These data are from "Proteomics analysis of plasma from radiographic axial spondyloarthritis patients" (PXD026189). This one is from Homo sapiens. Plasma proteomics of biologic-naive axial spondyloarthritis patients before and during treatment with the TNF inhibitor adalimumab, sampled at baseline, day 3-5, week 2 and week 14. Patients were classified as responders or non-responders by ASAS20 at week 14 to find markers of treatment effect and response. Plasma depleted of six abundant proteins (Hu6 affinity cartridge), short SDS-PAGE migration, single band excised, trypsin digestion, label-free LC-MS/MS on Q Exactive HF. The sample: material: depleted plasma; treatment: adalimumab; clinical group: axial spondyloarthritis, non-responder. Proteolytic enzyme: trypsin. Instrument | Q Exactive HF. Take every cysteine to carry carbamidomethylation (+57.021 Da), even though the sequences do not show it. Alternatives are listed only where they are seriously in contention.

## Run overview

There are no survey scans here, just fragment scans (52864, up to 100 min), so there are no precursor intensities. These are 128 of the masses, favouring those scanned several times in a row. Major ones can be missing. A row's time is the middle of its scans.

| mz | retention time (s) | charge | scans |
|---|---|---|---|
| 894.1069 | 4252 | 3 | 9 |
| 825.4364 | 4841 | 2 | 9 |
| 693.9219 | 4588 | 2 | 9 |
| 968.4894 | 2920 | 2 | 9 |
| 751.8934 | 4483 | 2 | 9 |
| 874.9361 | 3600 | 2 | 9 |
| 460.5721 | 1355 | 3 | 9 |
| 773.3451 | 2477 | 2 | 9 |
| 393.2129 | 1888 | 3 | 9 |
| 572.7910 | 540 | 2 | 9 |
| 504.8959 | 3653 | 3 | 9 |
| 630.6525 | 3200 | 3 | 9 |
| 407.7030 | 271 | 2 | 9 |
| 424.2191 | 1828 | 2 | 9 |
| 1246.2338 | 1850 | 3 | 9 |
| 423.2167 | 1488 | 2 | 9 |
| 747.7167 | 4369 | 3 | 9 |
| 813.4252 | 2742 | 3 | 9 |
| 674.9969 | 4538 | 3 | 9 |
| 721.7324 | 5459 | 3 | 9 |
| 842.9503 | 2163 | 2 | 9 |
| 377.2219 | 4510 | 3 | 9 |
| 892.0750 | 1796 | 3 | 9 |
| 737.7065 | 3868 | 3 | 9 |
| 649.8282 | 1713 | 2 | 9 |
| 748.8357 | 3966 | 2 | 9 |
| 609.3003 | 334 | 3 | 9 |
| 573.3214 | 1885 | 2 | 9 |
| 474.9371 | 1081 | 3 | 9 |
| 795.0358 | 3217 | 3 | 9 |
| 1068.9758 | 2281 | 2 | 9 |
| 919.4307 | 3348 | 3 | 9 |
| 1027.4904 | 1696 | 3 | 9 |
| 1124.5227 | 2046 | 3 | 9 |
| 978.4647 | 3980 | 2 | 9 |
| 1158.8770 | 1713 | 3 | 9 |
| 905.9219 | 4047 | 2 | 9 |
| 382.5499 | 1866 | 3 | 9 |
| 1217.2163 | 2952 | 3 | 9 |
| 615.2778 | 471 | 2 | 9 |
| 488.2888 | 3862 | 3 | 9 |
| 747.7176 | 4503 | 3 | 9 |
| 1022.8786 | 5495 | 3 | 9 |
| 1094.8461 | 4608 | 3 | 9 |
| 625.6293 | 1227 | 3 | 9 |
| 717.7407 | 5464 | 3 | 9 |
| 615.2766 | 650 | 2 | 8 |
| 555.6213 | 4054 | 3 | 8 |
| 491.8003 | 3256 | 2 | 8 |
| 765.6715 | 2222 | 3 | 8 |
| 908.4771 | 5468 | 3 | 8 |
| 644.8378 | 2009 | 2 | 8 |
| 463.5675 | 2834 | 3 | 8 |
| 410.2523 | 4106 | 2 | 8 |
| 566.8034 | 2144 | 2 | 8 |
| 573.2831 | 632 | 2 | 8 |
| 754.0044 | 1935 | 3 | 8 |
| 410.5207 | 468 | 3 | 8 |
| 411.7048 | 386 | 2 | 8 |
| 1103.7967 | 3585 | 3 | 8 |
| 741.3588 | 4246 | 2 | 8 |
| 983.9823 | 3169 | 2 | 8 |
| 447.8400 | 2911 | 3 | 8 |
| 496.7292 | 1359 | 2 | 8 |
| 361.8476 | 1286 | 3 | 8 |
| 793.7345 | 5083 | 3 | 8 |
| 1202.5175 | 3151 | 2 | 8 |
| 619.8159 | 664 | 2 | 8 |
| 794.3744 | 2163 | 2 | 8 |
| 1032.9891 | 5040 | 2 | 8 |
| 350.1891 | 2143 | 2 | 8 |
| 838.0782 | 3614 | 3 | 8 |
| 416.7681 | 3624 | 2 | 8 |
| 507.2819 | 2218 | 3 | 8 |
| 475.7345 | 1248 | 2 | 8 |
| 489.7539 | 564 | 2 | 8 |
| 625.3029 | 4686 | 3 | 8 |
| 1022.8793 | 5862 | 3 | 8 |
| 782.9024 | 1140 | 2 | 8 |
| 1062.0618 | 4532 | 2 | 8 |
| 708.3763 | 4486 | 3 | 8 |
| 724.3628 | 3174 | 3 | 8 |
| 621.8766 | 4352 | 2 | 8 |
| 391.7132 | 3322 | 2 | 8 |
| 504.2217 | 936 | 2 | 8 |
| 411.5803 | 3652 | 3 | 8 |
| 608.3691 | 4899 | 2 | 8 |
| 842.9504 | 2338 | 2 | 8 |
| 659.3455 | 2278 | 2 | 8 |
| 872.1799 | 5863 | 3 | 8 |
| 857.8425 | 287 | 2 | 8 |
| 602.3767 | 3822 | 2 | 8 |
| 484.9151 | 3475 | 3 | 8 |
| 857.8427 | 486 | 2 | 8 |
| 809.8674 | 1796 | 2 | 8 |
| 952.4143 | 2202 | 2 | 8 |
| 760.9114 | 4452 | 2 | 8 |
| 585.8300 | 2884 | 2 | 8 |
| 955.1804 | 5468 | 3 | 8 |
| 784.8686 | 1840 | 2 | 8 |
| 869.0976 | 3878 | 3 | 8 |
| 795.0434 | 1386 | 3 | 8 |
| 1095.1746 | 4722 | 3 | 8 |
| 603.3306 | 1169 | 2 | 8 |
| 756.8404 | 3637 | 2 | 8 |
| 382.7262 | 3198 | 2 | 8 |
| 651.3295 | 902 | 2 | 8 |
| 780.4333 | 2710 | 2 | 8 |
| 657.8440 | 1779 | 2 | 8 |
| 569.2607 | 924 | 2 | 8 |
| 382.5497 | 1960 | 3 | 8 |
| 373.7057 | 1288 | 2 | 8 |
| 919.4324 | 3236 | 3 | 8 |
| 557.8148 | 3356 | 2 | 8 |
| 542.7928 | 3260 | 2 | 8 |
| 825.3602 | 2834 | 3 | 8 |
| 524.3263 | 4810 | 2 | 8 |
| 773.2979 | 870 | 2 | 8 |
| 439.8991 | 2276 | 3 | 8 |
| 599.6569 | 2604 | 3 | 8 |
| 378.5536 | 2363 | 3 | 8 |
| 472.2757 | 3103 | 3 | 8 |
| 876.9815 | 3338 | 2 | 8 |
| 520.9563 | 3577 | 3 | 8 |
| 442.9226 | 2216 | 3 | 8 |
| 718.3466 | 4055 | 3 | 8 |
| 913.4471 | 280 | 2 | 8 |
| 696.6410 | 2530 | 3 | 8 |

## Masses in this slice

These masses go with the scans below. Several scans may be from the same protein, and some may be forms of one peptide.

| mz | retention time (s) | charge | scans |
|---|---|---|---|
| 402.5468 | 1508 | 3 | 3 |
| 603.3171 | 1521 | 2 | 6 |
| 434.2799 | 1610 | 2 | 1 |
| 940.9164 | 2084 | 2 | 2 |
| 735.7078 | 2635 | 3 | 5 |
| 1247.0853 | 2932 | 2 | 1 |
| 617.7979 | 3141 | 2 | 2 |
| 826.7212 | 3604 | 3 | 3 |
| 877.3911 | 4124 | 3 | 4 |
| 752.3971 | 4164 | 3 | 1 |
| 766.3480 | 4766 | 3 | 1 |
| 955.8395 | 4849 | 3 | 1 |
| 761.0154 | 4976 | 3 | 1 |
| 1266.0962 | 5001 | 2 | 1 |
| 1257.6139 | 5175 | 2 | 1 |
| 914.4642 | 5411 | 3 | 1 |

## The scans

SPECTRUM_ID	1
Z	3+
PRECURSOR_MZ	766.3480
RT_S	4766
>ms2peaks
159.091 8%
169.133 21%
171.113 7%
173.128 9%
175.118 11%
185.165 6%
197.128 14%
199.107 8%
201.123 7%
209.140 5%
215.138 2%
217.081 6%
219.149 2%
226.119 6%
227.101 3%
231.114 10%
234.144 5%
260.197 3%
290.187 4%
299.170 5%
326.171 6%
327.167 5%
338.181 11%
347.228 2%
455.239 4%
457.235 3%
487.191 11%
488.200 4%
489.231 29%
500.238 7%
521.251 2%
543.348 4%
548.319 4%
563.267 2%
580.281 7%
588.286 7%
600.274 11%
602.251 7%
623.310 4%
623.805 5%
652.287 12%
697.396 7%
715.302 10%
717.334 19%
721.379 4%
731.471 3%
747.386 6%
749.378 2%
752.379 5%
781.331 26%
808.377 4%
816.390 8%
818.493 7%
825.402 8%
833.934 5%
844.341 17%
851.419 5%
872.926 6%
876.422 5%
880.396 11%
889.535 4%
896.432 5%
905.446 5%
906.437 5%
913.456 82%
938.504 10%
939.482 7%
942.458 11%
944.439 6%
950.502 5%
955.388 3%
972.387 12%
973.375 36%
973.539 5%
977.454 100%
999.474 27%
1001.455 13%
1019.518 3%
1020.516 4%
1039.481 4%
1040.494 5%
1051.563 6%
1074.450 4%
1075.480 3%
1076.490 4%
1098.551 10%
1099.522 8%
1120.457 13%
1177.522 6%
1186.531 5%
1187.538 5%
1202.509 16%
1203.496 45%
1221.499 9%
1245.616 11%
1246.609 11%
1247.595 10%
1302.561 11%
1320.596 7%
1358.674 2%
Fragment matches: 175.118 -> y1; 521.251 -> y4; 652.287 -> y5; 781.331 -> y6; 880.396 -> y7; 977.454 -> y8; 489.231 -> y8++; 487.191 -> b4; 600.274 -> b5; 715.302 -> b6; 844.341 -> b7; 973.375 -> b8; 1120.457 -> b9; 1221.499 -> b10; 588.286 -> y5-CH4SO; 717.334 -> y6-CH4SO; 913.456 -> y8-CH4SO; 580.281 -> y10-H2O++; 1039.481 -> y17-NH3++; 955.388 -> b8-H2O; 1203.496 -> b10-H2O; 602.251 -> b10-H2O++; 1302.561 -> b11-H2O; 326.171 -> internal-PVE
Interpretation: DSFHLDEQ[Deamidated]FTVPVEMM[Oxidation]QAR
Match confidence: high
Other possibilities: DSFHLDEQ[Deamidated]FTVPVEM[Oxidation]MQAR [very low]
Protein: Alpha-2-antiplasmin (SERPINF2, P08697)

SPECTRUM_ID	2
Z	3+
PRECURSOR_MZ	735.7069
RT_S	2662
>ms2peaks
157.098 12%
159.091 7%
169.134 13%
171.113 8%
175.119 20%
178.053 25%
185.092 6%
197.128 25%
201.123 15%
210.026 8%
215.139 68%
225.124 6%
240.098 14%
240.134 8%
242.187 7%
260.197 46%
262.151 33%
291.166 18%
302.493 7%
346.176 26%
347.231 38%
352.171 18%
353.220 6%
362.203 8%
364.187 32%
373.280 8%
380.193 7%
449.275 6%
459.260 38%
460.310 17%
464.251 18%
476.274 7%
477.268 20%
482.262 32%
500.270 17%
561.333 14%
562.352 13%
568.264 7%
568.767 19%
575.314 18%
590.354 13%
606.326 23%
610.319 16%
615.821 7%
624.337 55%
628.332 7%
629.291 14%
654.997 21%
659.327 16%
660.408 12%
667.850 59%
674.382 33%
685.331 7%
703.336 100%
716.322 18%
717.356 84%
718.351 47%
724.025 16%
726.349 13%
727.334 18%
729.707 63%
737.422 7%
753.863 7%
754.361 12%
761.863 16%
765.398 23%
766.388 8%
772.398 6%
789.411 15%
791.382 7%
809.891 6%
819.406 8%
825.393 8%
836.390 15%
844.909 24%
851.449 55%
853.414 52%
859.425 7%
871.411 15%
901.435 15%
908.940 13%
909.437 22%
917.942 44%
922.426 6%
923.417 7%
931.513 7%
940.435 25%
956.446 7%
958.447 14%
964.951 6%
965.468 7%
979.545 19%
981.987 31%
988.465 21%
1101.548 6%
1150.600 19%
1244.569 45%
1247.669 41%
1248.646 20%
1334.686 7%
Fragment matches: 260.197 -> y2; 347.231 -> y3; 476.274 -> y4; 851.449 -> y7; 979.545 -> y8; 1150.600 -> y10; 1247.669 -> y11; 624.337 -> y11++; 1334.686 -> y12; 667.850 -> y12++; 853.414 -> y15++; 917.942 -> y16++; 981.987 -> y17++; 654.997 -> y17+++; 500.270 -> b4; 628.332 -> b5; 871.411 -> b7; 958.447 -> b8; 242.187 -> y2-H2O; 615.821 -> y11-NH3++; 659.327 -> y12-NH3++; 844.909 -> y15-NH3++; 908.940 -> y16-H2O++; 909.437 -> y16-NH3++; 225.124 -> b2-H2O; 353.220 -> b3-H2O; 482.262 -> b4-H2O; 610.319 -> b5-H2O; 940.435 -> b8-H2O; 726.349 -> b13-H2O++; 964.951 -> b17-NH3++; 215.139 -> a2; 729.707 -> precursor-H2O+++; 157.098 -> internal-SP-CO; 185.092 -> internal-SP; 201.123 -> internal-SL
Interpretation: ELKEQQDSPGNKDFLQ[Deamidated]SLK
Match confidence: very high
Protein: Alpha-2-antiplasmin (SERPINF2, P08697)

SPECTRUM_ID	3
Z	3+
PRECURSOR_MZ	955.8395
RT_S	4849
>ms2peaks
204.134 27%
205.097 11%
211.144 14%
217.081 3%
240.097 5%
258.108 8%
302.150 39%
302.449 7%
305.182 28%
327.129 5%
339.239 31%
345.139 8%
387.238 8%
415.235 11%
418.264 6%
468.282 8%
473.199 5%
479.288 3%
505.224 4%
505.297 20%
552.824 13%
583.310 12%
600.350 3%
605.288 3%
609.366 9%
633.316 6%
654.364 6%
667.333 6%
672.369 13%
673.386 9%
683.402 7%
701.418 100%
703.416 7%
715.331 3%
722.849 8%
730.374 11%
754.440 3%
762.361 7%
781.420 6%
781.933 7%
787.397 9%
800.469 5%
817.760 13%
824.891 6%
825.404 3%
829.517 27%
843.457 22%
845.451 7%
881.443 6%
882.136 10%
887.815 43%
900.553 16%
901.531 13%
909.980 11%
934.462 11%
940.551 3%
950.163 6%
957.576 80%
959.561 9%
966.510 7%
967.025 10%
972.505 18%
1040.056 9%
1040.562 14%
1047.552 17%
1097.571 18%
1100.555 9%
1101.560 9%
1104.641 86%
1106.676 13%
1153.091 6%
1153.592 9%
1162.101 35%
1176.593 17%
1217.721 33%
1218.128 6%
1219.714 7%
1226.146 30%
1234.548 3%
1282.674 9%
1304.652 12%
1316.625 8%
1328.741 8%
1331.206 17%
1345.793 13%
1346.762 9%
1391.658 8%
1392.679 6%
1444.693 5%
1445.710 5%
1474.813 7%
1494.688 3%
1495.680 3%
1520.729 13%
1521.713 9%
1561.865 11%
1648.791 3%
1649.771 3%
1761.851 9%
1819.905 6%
Fragment matches: 204.134 -> y2; 305.182 -> y3; 418.264 -> y4; 505.297 -> y5; 701.418 -> y7; 829.517 -> y8; 900.553 -> y9; 957.576 -> y10; 479.288 -> y10++; 1104.641 -> y11; 552.824 -> y11++; 1217.721 -> y12; 609.366 -> y12++; 1345.793 -> y13; 673.386 -> y13++; 1474.813 -> y14; 1561.865 -> y15; 781.420 -> y15++; 845.451 -> y16++; 909.980 -> y17++; 966.510 -> y18++; 1040.056 -> y19++; 1097.571 -> y20++; 1162.101 -> y21++; 1226.146 -> y22++; 1282.674 -> y23++; 1331.206 -> y24++; 205.097 -> b2; 302.150 -> b3; 415.235 -> b4; 672.369 -> b6; 787.397 -> b7; 934.462 -> b8; 1047.552 -> b9; 1176.593 -> b10; 1304.652 -> b11; 1391.658 -> b12; 1520.729 -> b13; 1648.791 -> b14; 824.891 -> b14++; 1761.851 -> b15; 881.443 -> b15++; 683.402 -> y7-H2O; 940.551 -> y10-NH3; 600.350 -> y12-H2O++; 1328.741 -> y13-NH3; 1153.091 -> y21-H2O++; 1153.592 -> y21-NH3++; 654.364 -> b6-H2O; 387.238 -> a4; 950.163 -> precursor-NH3+++; 211.144 -> internal-PI; 217.081 -> internal-SE; 240.097 -> internal-EQ-H2O; 258.108 -> internal-EQ; 327.129 -> internal-EQS-H2O; 339.239 -> internal-PIK; 345.139 -> internal-EQS; 468.282 -> internal-PIKE; 473.199 -> internal-QSEQ; 583.310 -> internal-PIKED; 730.374 -> internal-PIKEDF; 1040.562 -> y19++ 13C
Interpretation: GFPIKEDFLEQSEQLFGAKPVSLTGK
Match confidence: very high
Protein: Alpha-2-antiplasmin (SERPINF2, P08697)

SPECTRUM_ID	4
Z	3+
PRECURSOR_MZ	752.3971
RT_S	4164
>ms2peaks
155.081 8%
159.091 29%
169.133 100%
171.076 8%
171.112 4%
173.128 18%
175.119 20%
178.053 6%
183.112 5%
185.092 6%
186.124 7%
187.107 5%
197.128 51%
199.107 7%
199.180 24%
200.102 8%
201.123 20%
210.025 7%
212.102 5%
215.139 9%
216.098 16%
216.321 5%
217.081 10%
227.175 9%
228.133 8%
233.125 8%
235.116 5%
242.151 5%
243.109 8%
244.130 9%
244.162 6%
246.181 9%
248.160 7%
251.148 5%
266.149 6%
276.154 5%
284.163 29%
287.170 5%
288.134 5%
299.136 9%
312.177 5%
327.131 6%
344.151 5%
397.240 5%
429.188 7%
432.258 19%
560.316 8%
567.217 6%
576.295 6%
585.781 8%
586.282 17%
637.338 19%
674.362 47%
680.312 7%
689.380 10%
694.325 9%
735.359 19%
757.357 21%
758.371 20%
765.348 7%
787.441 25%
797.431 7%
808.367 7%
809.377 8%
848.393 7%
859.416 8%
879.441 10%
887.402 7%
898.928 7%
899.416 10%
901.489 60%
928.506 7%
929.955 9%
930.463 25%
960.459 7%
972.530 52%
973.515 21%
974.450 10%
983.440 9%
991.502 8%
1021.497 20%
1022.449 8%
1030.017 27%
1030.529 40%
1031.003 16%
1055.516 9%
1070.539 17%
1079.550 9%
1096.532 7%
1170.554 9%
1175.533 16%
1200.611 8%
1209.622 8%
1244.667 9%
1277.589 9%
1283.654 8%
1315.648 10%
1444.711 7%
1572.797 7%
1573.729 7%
Fragment matches: 246.181 -> y2; 432.258 -> y3; 560.316 -> y4; 674.362 -> y5; 787.441 -> y6; 901.489 -> y7; 972.530 -> y8; 1315.648 -> y11; 1444.711 -> y12; 1572.797 -> y13; 879.441 -> y15++; 929.955 -> y16++; 1030.017 -> y18++; 1079.550 -> y19++; 197.128 -> b2; 284.163 -> b3; 397.240 -> b4; 1055.516 -> b10; 1170.554 -> b11; 585.781 -> b11++; 1283.654 -> b12; 1021.497 -> y18-NH3++; 1070.539 -> y19-H2O++; 266.149 -> b3-H2O; 169.133 -> a2; 173.128 -> internal-SL-CO; 183.112 -> internal-SL-H2O; 186.124 -> internal-GK; 187.107 -> internal-VS; 201.123 -> internal-SL; 215.139 -> internal-LT; 228.133 -> internal-NI; 243.109 -> internal-NQ; 287.170 -> internal-TGK; 429.188 -> internal-NQW; 159.091 -> Imm-W
Interpretation: PVSLTGKQEDDLANINQWVK
Match confidence: very high
Protein: Alpha-2-antiplasmin (SERPINF2, P08697)

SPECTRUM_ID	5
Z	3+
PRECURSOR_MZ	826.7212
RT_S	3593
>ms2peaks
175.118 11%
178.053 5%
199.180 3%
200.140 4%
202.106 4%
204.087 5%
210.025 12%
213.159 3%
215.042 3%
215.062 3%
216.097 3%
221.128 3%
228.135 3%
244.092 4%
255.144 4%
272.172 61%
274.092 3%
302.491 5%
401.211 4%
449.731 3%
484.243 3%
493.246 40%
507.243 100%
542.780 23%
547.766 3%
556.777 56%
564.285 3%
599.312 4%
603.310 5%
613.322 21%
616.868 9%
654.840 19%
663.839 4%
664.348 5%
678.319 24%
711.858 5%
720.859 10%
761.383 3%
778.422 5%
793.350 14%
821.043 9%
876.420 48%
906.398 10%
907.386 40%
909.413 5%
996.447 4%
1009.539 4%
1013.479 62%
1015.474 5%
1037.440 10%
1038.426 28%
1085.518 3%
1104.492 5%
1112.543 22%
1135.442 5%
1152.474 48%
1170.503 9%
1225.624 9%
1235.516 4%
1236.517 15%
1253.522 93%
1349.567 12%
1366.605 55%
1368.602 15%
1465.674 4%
Fragment matches: 175.118 -> y1; 272.172 -> y2; 401.211 -> y3; 564.285 -> y4; 678.319 -> y5; 793.350 -> y6; 907.386 -> y7; 1038.426 -> y8; 1152.474 -> y9; 1253.522 -> y10; 1366.605 -> y11; 1465.674 -> y12; 244.092 -> b2; 761.383 -> b6; 876.420 -> b7; 1013.479 -> b8; 507.243 -> b8++; 1112.543 -> b9; 556.777 -> b9++; 1225.624 -> b10; 613.322 -> b10++; 663.839 -> b11++; 720.859 -> b12++; 255.144 -> y2-NH3; 1135.442 -> y9-NH3; 1235.516 -> y10-H2O; 1349.567 -> y11-NH3; 996.447 -> b8-NH3; 547.766 -> b9-H2O++; 654.840 -> b11-H2O++; 711.858 -> b12-H2O++; 216.097 -> a2; 821.043 -> precursor-NH3+++; 213.159 -> internal-VI
Interpretation: DQTIRFDHVITNMNN[Deamidated]NYEPR
Match confidence: very high
Protein: Complement C1q subcomponent subunit B (C1QB, P02746)

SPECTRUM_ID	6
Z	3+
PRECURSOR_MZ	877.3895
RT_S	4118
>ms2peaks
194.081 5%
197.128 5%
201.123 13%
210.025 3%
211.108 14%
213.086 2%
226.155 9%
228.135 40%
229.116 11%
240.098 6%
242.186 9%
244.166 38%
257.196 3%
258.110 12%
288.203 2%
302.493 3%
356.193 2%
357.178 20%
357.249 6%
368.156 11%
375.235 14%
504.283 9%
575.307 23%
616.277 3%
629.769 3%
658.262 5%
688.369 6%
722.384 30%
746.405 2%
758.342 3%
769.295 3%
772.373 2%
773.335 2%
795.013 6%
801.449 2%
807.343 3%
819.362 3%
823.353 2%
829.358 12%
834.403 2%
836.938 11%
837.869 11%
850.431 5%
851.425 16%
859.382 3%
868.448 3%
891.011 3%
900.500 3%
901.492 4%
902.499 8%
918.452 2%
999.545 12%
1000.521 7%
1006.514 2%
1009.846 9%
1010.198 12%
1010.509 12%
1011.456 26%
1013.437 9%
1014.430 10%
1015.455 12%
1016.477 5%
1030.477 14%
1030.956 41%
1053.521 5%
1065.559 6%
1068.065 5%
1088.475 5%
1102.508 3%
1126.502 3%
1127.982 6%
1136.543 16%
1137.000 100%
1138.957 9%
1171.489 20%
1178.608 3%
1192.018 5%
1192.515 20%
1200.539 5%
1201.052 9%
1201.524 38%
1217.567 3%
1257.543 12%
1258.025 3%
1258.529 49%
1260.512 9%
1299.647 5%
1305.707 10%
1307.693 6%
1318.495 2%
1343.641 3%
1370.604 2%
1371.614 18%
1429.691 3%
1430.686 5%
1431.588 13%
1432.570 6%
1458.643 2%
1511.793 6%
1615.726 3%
Fragment matches: no assignments
Interpretation: unknown

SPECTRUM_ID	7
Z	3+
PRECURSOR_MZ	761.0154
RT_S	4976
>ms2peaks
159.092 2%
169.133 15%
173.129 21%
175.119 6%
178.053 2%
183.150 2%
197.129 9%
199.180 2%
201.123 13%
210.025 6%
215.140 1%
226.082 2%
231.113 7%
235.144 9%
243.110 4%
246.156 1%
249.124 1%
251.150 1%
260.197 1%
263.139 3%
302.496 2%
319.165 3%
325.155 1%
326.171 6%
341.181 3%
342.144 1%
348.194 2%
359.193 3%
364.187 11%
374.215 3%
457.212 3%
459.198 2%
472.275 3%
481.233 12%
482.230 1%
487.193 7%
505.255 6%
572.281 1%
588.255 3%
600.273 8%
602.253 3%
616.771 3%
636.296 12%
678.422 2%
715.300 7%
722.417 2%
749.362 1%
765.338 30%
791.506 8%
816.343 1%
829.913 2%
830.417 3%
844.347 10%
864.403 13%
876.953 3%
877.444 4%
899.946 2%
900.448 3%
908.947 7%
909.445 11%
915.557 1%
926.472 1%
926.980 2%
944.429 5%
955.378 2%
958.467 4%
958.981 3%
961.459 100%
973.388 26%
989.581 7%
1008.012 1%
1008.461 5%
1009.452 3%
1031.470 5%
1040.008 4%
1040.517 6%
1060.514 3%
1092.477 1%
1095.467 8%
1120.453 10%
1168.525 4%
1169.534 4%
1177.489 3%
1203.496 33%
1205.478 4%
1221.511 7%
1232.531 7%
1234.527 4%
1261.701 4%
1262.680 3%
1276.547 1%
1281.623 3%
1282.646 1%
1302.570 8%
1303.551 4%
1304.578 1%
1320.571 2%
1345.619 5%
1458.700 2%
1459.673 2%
Relative to scan 1, the neutral mass is about 16.00 Da lighter. The peaks in common include scan 1's b4, b5, b6, b7, b8, b9, b10 and y1. Moved by the same mass: that scan's y4 to 505.255, y5 to 636.296, y6 to 765.338, y7 to 864.403, y8 to 961.459.
Fragment matches: 175.119 -> y1; 246.156 -> y2; 374.215 -> y3; 505.255 -> y4; 636.296 -> y5; 765.338 -> y6; 864.403 -> y7; 961.459 -> y8; 481.233 -> y8++; 487.193 -> b4; 600.273 -> b5; 715.300 -> b6; 844.347 -> b7; 973.388 -> b8; 1120.453 -> b9; 1221.511 -> b10; 1320.571 -> b11; 944.429 -> y8-NH3; 572.281 -> y10-H2O++; 1031.470 -> y17-NH3++; 955.378 -> b8-H2O; 1203.496 -> b10-H2O; 602.253 -> b10-H2O++; 1302.570 -> b11-H2O; 1303.551 -> b11-NH3; 459.198 -> a4; 169.133 -> internal-VP-CO; 173.129 -> internal-TV-CO; 197.129 -> internal-VP; 201.123 -> internal-TV; 231.113 -> internal-FT-H2O; 249.124 -> internal-FT; 251.150 -> internal-HL; 326.171 -> internal-PVE; 348.194 -> internal-FTV; 457.212 -> internal-PVEM; 588.255 -> internal-PVEMM
Interpretation: DSFHLDEQ[Deamidated]FTVPVEMMQAR
Match confidence: very high
Protein: Alpha-2-antiplasmin (SERPINF2, P08697)

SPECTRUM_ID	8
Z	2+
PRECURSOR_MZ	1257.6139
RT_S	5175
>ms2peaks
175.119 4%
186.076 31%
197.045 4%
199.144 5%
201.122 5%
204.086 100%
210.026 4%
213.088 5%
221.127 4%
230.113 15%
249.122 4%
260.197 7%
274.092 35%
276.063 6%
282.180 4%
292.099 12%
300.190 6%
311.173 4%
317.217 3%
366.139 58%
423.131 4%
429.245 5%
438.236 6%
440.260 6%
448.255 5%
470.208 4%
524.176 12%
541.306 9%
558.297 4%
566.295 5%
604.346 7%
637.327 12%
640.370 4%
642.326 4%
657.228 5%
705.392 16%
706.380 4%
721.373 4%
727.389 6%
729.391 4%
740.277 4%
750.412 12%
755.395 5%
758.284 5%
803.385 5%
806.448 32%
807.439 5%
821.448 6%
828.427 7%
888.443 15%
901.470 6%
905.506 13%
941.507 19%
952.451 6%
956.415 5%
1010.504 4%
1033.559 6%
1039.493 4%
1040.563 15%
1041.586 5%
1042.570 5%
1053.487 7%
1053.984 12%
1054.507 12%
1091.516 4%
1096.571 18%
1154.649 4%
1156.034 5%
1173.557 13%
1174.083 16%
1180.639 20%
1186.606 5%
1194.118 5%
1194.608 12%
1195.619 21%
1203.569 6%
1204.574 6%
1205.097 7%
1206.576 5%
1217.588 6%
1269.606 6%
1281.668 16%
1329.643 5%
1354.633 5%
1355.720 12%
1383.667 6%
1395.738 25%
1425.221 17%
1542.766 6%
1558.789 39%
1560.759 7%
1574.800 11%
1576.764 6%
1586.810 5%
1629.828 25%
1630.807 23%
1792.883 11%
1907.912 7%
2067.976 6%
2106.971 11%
Fragment matches: 260.197 -> y2; 604.346 -> y6; 705.392 -> y7; 806.448 -> y8; 905.506 -> y9; 1033.559 -> y10; 1180.639 -> y11; 1281.668 -> y12; 1395.738 -> y13; 1558.789 -> y14; 1629.828 -> y15; 1792.883 -> y16; 1907.912 -> y17; 2067.976 -> y18; 199.144 -> b2; 300.190 -> b3; 956.415 -> b8; 888.443 -> y16-NH3++; 282.180 -> b3-H2O; 429.245 -> b4-H2O; 423.131 -> internal-FCD; 524.176 -> internal-TFCD
Interpretation: VVTFCDYAYNTFQVTTGGMVLK
Match confidence: high
Protein: Complement C1q subcomponent subunit B (C1QB, P02746)

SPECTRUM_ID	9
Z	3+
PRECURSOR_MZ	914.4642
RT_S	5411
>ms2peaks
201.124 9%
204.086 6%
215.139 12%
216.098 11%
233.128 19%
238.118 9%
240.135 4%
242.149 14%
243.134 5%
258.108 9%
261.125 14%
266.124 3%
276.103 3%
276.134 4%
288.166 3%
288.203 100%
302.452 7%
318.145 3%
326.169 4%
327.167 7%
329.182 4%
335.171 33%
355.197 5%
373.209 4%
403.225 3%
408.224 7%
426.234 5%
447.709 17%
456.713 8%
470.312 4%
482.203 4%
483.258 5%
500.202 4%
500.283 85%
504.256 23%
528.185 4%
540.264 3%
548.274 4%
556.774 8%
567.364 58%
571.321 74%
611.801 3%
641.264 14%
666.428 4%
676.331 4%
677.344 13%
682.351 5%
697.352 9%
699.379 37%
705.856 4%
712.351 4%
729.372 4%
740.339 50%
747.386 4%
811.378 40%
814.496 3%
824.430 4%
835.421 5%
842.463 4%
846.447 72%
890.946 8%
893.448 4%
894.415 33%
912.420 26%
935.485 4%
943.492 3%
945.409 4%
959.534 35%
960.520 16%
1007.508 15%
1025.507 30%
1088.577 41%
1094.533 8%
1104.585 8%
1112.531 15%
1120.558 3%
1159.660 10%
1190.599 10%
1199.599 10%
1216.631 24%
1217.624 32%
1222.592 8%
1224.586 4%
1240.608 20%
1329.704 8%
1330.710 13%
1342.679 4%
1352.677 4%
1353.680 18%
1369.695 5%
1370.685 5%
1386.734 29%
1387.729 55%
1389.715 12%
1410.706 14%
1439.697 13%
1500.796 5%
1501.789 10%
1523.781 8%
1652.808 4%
Fragment matches: 288.203 -> y2; 403.225 -> y3; 500.283 -> y4; 571.321 -> y5; 699.379 -> y6; 846.447 -> y7; 959.534 -> y8; 1088.577 -> y9; 1217.624 -> y10; 1330.710 -> y11; 1387.729 -> y12; 1500.796 -> y13; 266.124 -> b2; 528.185 -> b4; 641.264 -> b5; 740.339 -> b6; 811.378 -> b7; 912.420 -> b8; 456.713 -> b8++; 1025.507 -> b9; 1112.531 -> b10; 556.774 -> b10++; 1240.608 -> b11; 1353.680 -> b12; 677.344 -> b12++; 1410.706 -> b13; 705.856 -> b13++; 1523.781 -> b14; 1652.808 -> b15; 483.258 -> y4-NH3; 682.351 -> y6-NH3; 1199.599 -> y10-H2O; 1369.695 -> y12-H2O; 1370.685 -> y12-NH3; 894.415 -> b8-H2O; 447.709 -> b8-H2O++; 1007.508 -> b9-H2O; 504.256 -> b9-H2O++; 1094.533 -> b10-H2O; 1222.592 -> b11-H2O; 611.801 -> b11-H2O++; 697.352 -> b13-NH3++; 201.124 -> internal-LS; 215.139 -> internal-TL; 216.098 -> internal-SQ; 242.149 -> internal-QL; 243.134 -> internal-LQ[Deamidated]; 276.103 -> internal-QM[Oxidation]; 276.134 -> internal-FQ; 326.169 -> internal-PDL; 329.182 -> internal-LSQ; 373.209 -> internal-ATLS; 1501.789 -> y13 13C
Interpretation: HQM[Oxidation]DLVATLSQLGLQ[Deamidated]ELFQAPDLR picked at isotope +1
Match confidence: high
Protein: Alpha-2-antiplasmin (SERPINF2, P08697)

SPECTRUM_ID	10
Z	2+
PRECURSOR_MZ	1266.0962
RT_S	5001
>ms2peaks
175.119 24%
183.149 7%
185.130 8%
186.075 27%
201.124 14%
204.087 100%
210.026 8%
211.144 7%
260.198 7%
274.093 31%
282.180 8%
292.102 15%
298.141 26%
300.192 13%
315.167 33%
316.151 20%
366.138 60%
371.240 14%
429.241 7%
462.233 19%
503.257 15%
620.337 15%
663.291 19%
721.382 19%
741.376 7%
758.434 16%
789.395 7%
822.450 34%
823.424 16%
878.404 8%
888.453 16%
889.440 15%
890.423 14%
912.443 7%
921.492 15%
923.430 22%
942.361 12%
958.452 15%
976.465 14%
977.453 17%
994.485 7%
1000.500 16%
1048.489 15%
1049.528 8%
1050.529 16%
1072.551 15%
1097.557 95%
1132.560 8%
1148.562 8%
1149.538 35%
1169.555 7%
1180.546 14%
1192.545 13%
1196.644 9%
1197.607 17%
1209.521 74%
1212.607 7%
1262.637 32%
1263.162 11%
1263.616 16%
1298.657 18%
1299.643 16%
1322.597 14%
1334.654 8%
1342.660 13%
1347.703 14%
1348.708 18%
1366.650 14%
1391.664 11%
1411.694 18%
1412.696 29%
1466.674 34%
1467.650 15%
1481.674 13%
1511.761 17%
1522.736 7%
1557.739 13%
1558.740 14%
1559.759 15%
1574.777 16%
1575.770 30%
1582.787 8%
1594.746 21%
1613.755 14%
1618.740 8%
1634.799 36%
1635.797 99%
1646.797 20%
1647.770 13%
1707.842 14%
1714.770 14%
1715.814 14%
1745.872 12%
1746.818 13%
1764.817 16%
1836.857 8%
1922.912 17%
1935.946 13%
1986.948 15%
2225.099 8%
Against scan 8, the neutral mass is about 16.96 Da heavier. Recurring here: scan 8's b3 and y2. Shifted by that mass: that scan's y10 to 1050.529, y11 to 1197.607, y12 to 1298.657, y13 to 1412.696, y14 to 1575.770.
Fragment matches: 260.198 -> y2; 620.337 -> y6; 721.382 -> y7; 822.450 -> y8; 921.492 -> y9; 1050.529 -> y10; 1197.607 -> y11; 1298.657 -> y12; 1412.696 -> y13; 1575.770 -> y14; 1646.797 -> y15; 300.192 -> b3; 758.434 -> y8-CH4SO; 1348.708 -> y13-CH4SO; 1511.761 -> y14-CH4SO; 1557.739 -> y14-H2O; 1558.740 -> y14-NH3; 282.180 -> b3-H2O; 429.241 -> b4-H2O
Interpretation: VVTFCDYAYNTFQ[Deamidated]VTTGGM[Oxidation]VLK
Match confidence: high
Protein: Complement C1q subcomponent subunit B (C1QB, P02746)

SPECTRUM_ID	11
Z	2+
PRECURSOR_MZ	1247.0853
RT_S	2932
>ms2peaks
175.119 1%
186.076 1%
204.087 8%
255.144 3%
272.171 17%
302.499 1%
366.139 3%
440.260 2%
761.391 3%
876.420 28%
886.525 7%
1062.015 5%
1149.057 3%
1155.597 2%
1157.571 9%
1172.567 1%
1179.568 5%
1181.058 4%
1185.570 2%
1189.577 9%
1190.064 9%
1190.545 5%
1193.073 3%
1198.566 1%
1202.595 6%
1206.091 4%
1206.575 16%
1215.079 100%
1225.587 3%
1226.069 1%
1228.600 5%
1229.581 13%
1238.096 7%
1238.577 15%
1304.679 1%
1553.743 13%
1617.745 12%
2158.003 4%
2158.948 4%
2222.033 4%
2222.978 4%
Against scan 5, this peptide measures about 15.01 Da heavier. Shared peaks include scan 5's b6, b7, y1 and y2.
Fragment matches: 175.119 -> y1; 272.171 -> y2; 1617.745 -> y13; 1189.577 -> y19++; 761.391 -> b6; 876.420 -> b7; 255.144 -> y2-NH3; 1553.743 -> y13-CH4SO; 1157.571 -> y19-CH4SO++; 1181.058 -> y19-NH3++; 2158.003 -> b18-CH4SO; 1215.079 -> precursor-CH4SO++; 1238.577 -> precursor-NH3++
Interpretation: DQTIRFDHVITNM[Oxidation]NNNYEPR
Match confidence: high
Protein: Complement C1q subcomponent subunit B (C1QB, P02746)

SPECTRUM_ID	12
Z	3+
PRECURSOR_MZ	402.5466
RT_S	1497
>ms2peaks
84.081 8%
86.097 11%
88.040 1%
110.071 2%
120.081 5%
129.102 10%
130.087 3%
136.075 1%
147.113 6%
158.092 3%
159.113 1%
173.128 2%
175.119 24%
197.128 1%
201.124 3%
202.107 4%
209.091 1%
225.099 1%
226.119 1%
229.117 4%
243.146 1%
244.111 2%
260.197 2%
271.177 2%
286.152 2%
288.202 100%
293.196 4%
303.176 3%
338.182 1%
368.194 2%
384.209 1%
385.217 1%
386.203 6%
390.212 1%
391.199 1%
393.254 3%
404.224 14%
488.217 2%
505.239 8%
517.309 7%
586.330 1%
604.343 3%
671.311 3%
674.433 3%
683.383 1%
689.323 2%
Fragment matches: 175.119 -> y1; 303.176 -> y2; 404.224 -> y3; 517.309 -> y4; 604.343 -> y5; 243.146 -> b2; 390.212 -> b3; 505.239 -> b4; 689.323 -> b6; 158.092 -> y1-NH3; 286.152 -> y2-NH3; 586.330 -> y5-H2O; 683.383 -> y6-H2O; 226.119 -> b2-NH3; 488.217 -> b4-NH3; 671.311 -> b6-H2O; 391.199 -> internal-KFD; 84.081 -> Imm-K-NH3; 86.097 -> Imm-L/I; 88.040 -> Imm-D; 120.081 -> Imm-F
Interpretation: NKFDPSLTQR
Match confidence: very high
Protein: Alpha-2-antiplasmin (SERPINF2, P08697)

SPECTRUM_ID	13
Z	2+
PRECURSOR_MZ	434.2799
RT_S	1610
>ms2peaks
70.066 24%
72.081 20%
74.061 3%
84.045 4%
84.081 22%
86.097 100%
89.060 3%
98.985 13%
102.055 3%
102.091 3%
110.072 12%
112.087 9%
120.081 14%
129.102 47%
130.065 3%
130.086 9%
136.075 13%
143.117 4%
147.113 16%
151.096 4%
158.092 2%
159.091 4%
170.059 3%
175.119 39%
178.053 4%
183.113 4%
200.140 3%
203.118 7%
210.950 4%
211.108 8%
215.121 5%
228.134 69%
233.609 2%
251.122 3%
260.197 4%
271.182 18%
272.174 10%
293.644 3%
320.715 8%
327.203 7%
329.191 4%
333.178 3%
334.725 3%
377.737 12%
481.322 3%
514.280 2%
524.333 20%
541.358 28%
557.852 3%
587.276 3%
Fragment matches: 175.119 -> y1; 541.358 -> y4; 271.182 -> y4++; 320.715 -> y5++; 377.737 -> y6++; 228.134 -> b2; 327.203 -> b3; 158.092 -> y1-NH3; 524.333 -> y4-NH3; 211.108 -> b2-NH3; 200.140 -> a2; 70.066 -> Imm-P; 72.081 -> Imm-V; 86.097 -> Imm-L/I; 112.087 -> Imm-R-NH3
Interpretation: INVPLRR
Match confidence: high
Protein: Complement C1q subcomponent subunit B (C1QB, P02746)

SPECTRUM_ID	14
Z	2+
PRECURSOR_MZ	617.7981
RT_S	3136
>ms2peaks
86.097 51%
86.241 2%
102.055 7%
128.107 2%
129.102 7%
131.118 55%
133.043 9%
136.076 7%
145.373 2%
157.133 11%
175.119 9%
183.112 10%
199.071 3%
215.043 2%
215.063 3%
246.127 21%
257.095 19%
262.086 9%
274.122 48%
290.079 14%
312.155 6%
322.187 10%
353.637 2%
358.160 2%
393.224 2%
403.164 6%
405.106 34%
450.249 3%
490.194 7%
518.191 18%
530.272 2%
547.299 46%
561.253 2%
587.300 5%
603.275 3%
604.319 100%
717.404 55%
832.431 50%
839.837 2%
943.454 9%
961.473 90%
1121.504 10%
Fragment matches: 175.119 -> y1; 322.187 -> y2; 393.224 -> y3; 450.249 -> y4; 547.299 -> y5; 604.319 -> y6; 717.404 -> y7; 832.431 -> y8; 961.473 -> y9; 1121.504 -> y10; 561.253 -> y10++; 274.122 -> b2; 403.164 -> b3; 518.191 -> b4; 530.272 -> y5-NH3; 943.454 -> y9-H2O; 246.127 -> a2; 490.194 -> a4; 262.086 -> internal-CQ[Deamidated]-CO; 290.079 -> internal-CQ[Deamidated]; 358.160 -> internal-Q[Deamidated]DL; 405.106 -> internal-CQ[Deamidated]D; 86.097 -> Imm-L/I; 133.043 -> Imm-C(cam)
Interpretation: LCQ[Deamidated]DLGPGAFR
Match confidence: very high
Protein: Alpha-2-antiplasmin (SERPINF2, P08697)

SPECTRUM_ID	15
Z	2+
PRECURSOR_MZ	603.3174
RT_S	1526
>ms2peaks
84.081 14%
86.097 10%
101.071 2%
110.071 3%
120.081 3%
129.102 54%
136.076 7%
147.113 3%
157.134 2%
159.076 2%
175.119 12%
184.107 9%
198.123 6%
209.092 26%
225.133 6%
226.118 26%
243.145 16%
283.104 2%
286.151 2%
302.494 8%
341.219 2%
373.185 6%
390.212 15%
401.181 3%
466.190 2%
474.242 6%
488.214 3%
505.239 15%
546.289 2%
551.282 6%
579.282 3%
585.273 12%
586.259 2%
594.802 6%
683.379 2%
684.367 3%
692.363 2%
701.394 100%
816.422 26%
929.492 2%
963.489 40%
The same neutral mass as scan 12, at another charge and at about the same time. Shared peaks include scan 12's b2, b3, b4 and y1.
Fragment matches: 175.119 -> y1; 701.394 -> y6; 816.422 -> y7; 963.489 -> y8; 546.289 -> y9++; 243.145 -> b2; 390.212 -> b3; 505.239 -> b4; 286.151 -> y2-NH3; 683.379 -> y6-H2O; 684.367 -> y6-NH3; 225.133 -> b2-H2O; 226.118 -> b2-NH3; 373.185 -> b3-NH3; 488.214 -> b4-NH3; 585.273 -> b5-NH3; 594.802 -> precursor-NH3++; 84.081 -> Imm-K-NH3; 86.097 -> Imm-L/I; 101.071 -> Imm-Q; 120.081 -> Imm-F
Interpretation: NKFDPSLTQR
Match confidence: very high
Protein: Alpha-2-antiplasmin (SERPINF2, P08697)

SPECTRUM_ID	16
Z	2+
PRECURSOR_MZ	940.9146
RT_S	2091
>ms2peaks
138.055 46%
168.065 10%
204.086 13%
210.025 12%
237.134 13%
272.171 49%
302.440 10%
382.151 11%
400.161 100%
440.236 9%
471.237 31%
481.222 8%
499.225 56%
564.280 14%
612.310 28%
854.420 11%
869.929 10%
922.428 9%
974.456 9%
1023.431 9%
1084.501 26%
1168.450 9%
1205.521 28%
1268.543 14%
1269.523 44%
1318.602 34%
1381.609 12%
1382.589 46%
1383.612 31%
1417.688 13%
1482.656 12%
Fragment matches: 272.171 -> y2; 564.280 -> y4; 1168.450 -> y9; 1269.523 -> y10; 1382.589 -> y11; 400.161 -> b3; 499.225 -> b4; 612.310 -> b5; 974.456 -> b8; 1205.521 -> y10-CH4SO; 1318.602 -> y11-CH4SO; 382.151 -> b3-H2O; 481.222 -> b4-H2O; 471.237 -> a4; 237.134 -> internal-HV
Interpretation: FDHVITNM[Oxidation]NNN[Deamidated]YEPR
Match confidence: low
Other possibilities: FDHVITNM[Oxidation]N[Deamidated]NNYEPR [very low]; FDHVITNM[Oxidation]NN[Deamidated]NYEPR [very low]; FDHVITN[Deamidated]M[Oxidation]NNNYEPR [very low]
Protein: Complement C1q subcomponent subunit B (C1QB, P02746)

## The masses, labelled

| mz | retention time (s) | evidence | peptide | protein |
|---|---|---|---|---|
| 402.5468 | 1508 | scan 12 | NKFDPSLTQR | SERPINF2 |
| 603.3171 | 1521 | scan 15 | NKFDPSLTQR | SERPINF2 |
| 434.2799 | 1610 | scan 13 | INVPLRR | C1QB |
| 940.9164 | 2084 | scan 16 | FDHVITNM[Oxidation]NNN[Deamidated]YEPR (site uncertain) | C1QB |
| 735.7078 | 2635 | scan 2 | ELKEQQDSPGNKDFLQ[Deamidated]SLK | SERPINF2 |
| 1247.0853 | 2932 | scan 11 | DQTIRFDHVITNM[Oxidation]NNNYEPR | C1QB |
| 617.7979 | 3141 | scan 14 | LCQ[Deamidated]DLGPGAFR | SERPINF2 |
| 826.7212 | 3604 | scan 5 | DQTIRFDHVITNMNN[Deamidated]NYEPR | C1QB |
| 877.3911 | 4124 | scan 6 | not assigned | - |
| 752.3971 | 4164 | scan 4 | PVSLTGKQEDDLANINQWVK | SERPINF2 |
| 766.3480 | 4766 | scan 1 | DSFHLDEQ[Deamidated]FTVPVEMM[Oxidation]QAR (site uncertain) | SERPINF2 |
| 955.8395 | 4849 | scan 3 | GFPIKEDFLEQSEQLFGAKPVSLTGK | SERPINF2 |
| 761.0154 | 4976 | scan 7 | DSFHLDEQ[Deamidated]FTVPVEMMQAR | SERPINF2 |
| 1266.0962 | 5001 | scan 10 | VVTFCDYAYNTFQ[Deamidated]VTTGGM[Oxidation]VLK | C1QB |
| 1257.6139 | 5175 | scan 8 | VVTFCDYAYNTFQVTTGGMVLK | C1QB |
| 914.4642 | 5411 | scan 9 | HQM[Oxidation]DLVATLSQLGLQ[Deamidated]ELFQAPDLR picked at isotope +1 | SERPINF2 |

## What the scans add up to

- Scans 1, 2, 3, 4, 7, 9, 12, 14 and 15: 7 peptides of Alpha-2-antiplasmin (SERPINF2, P08697). These scans cover residues 151-161, 171-209, 243-271, 343-366 and 443-461 of its 491 residues.
- Scans 5, 8, 10, 11, 13 and 16: 4 peptides of Complement C1q subcomponent subunit B (C1QB, P02746). These scans cover residues 130-156 and 194-215 of its 253 residues.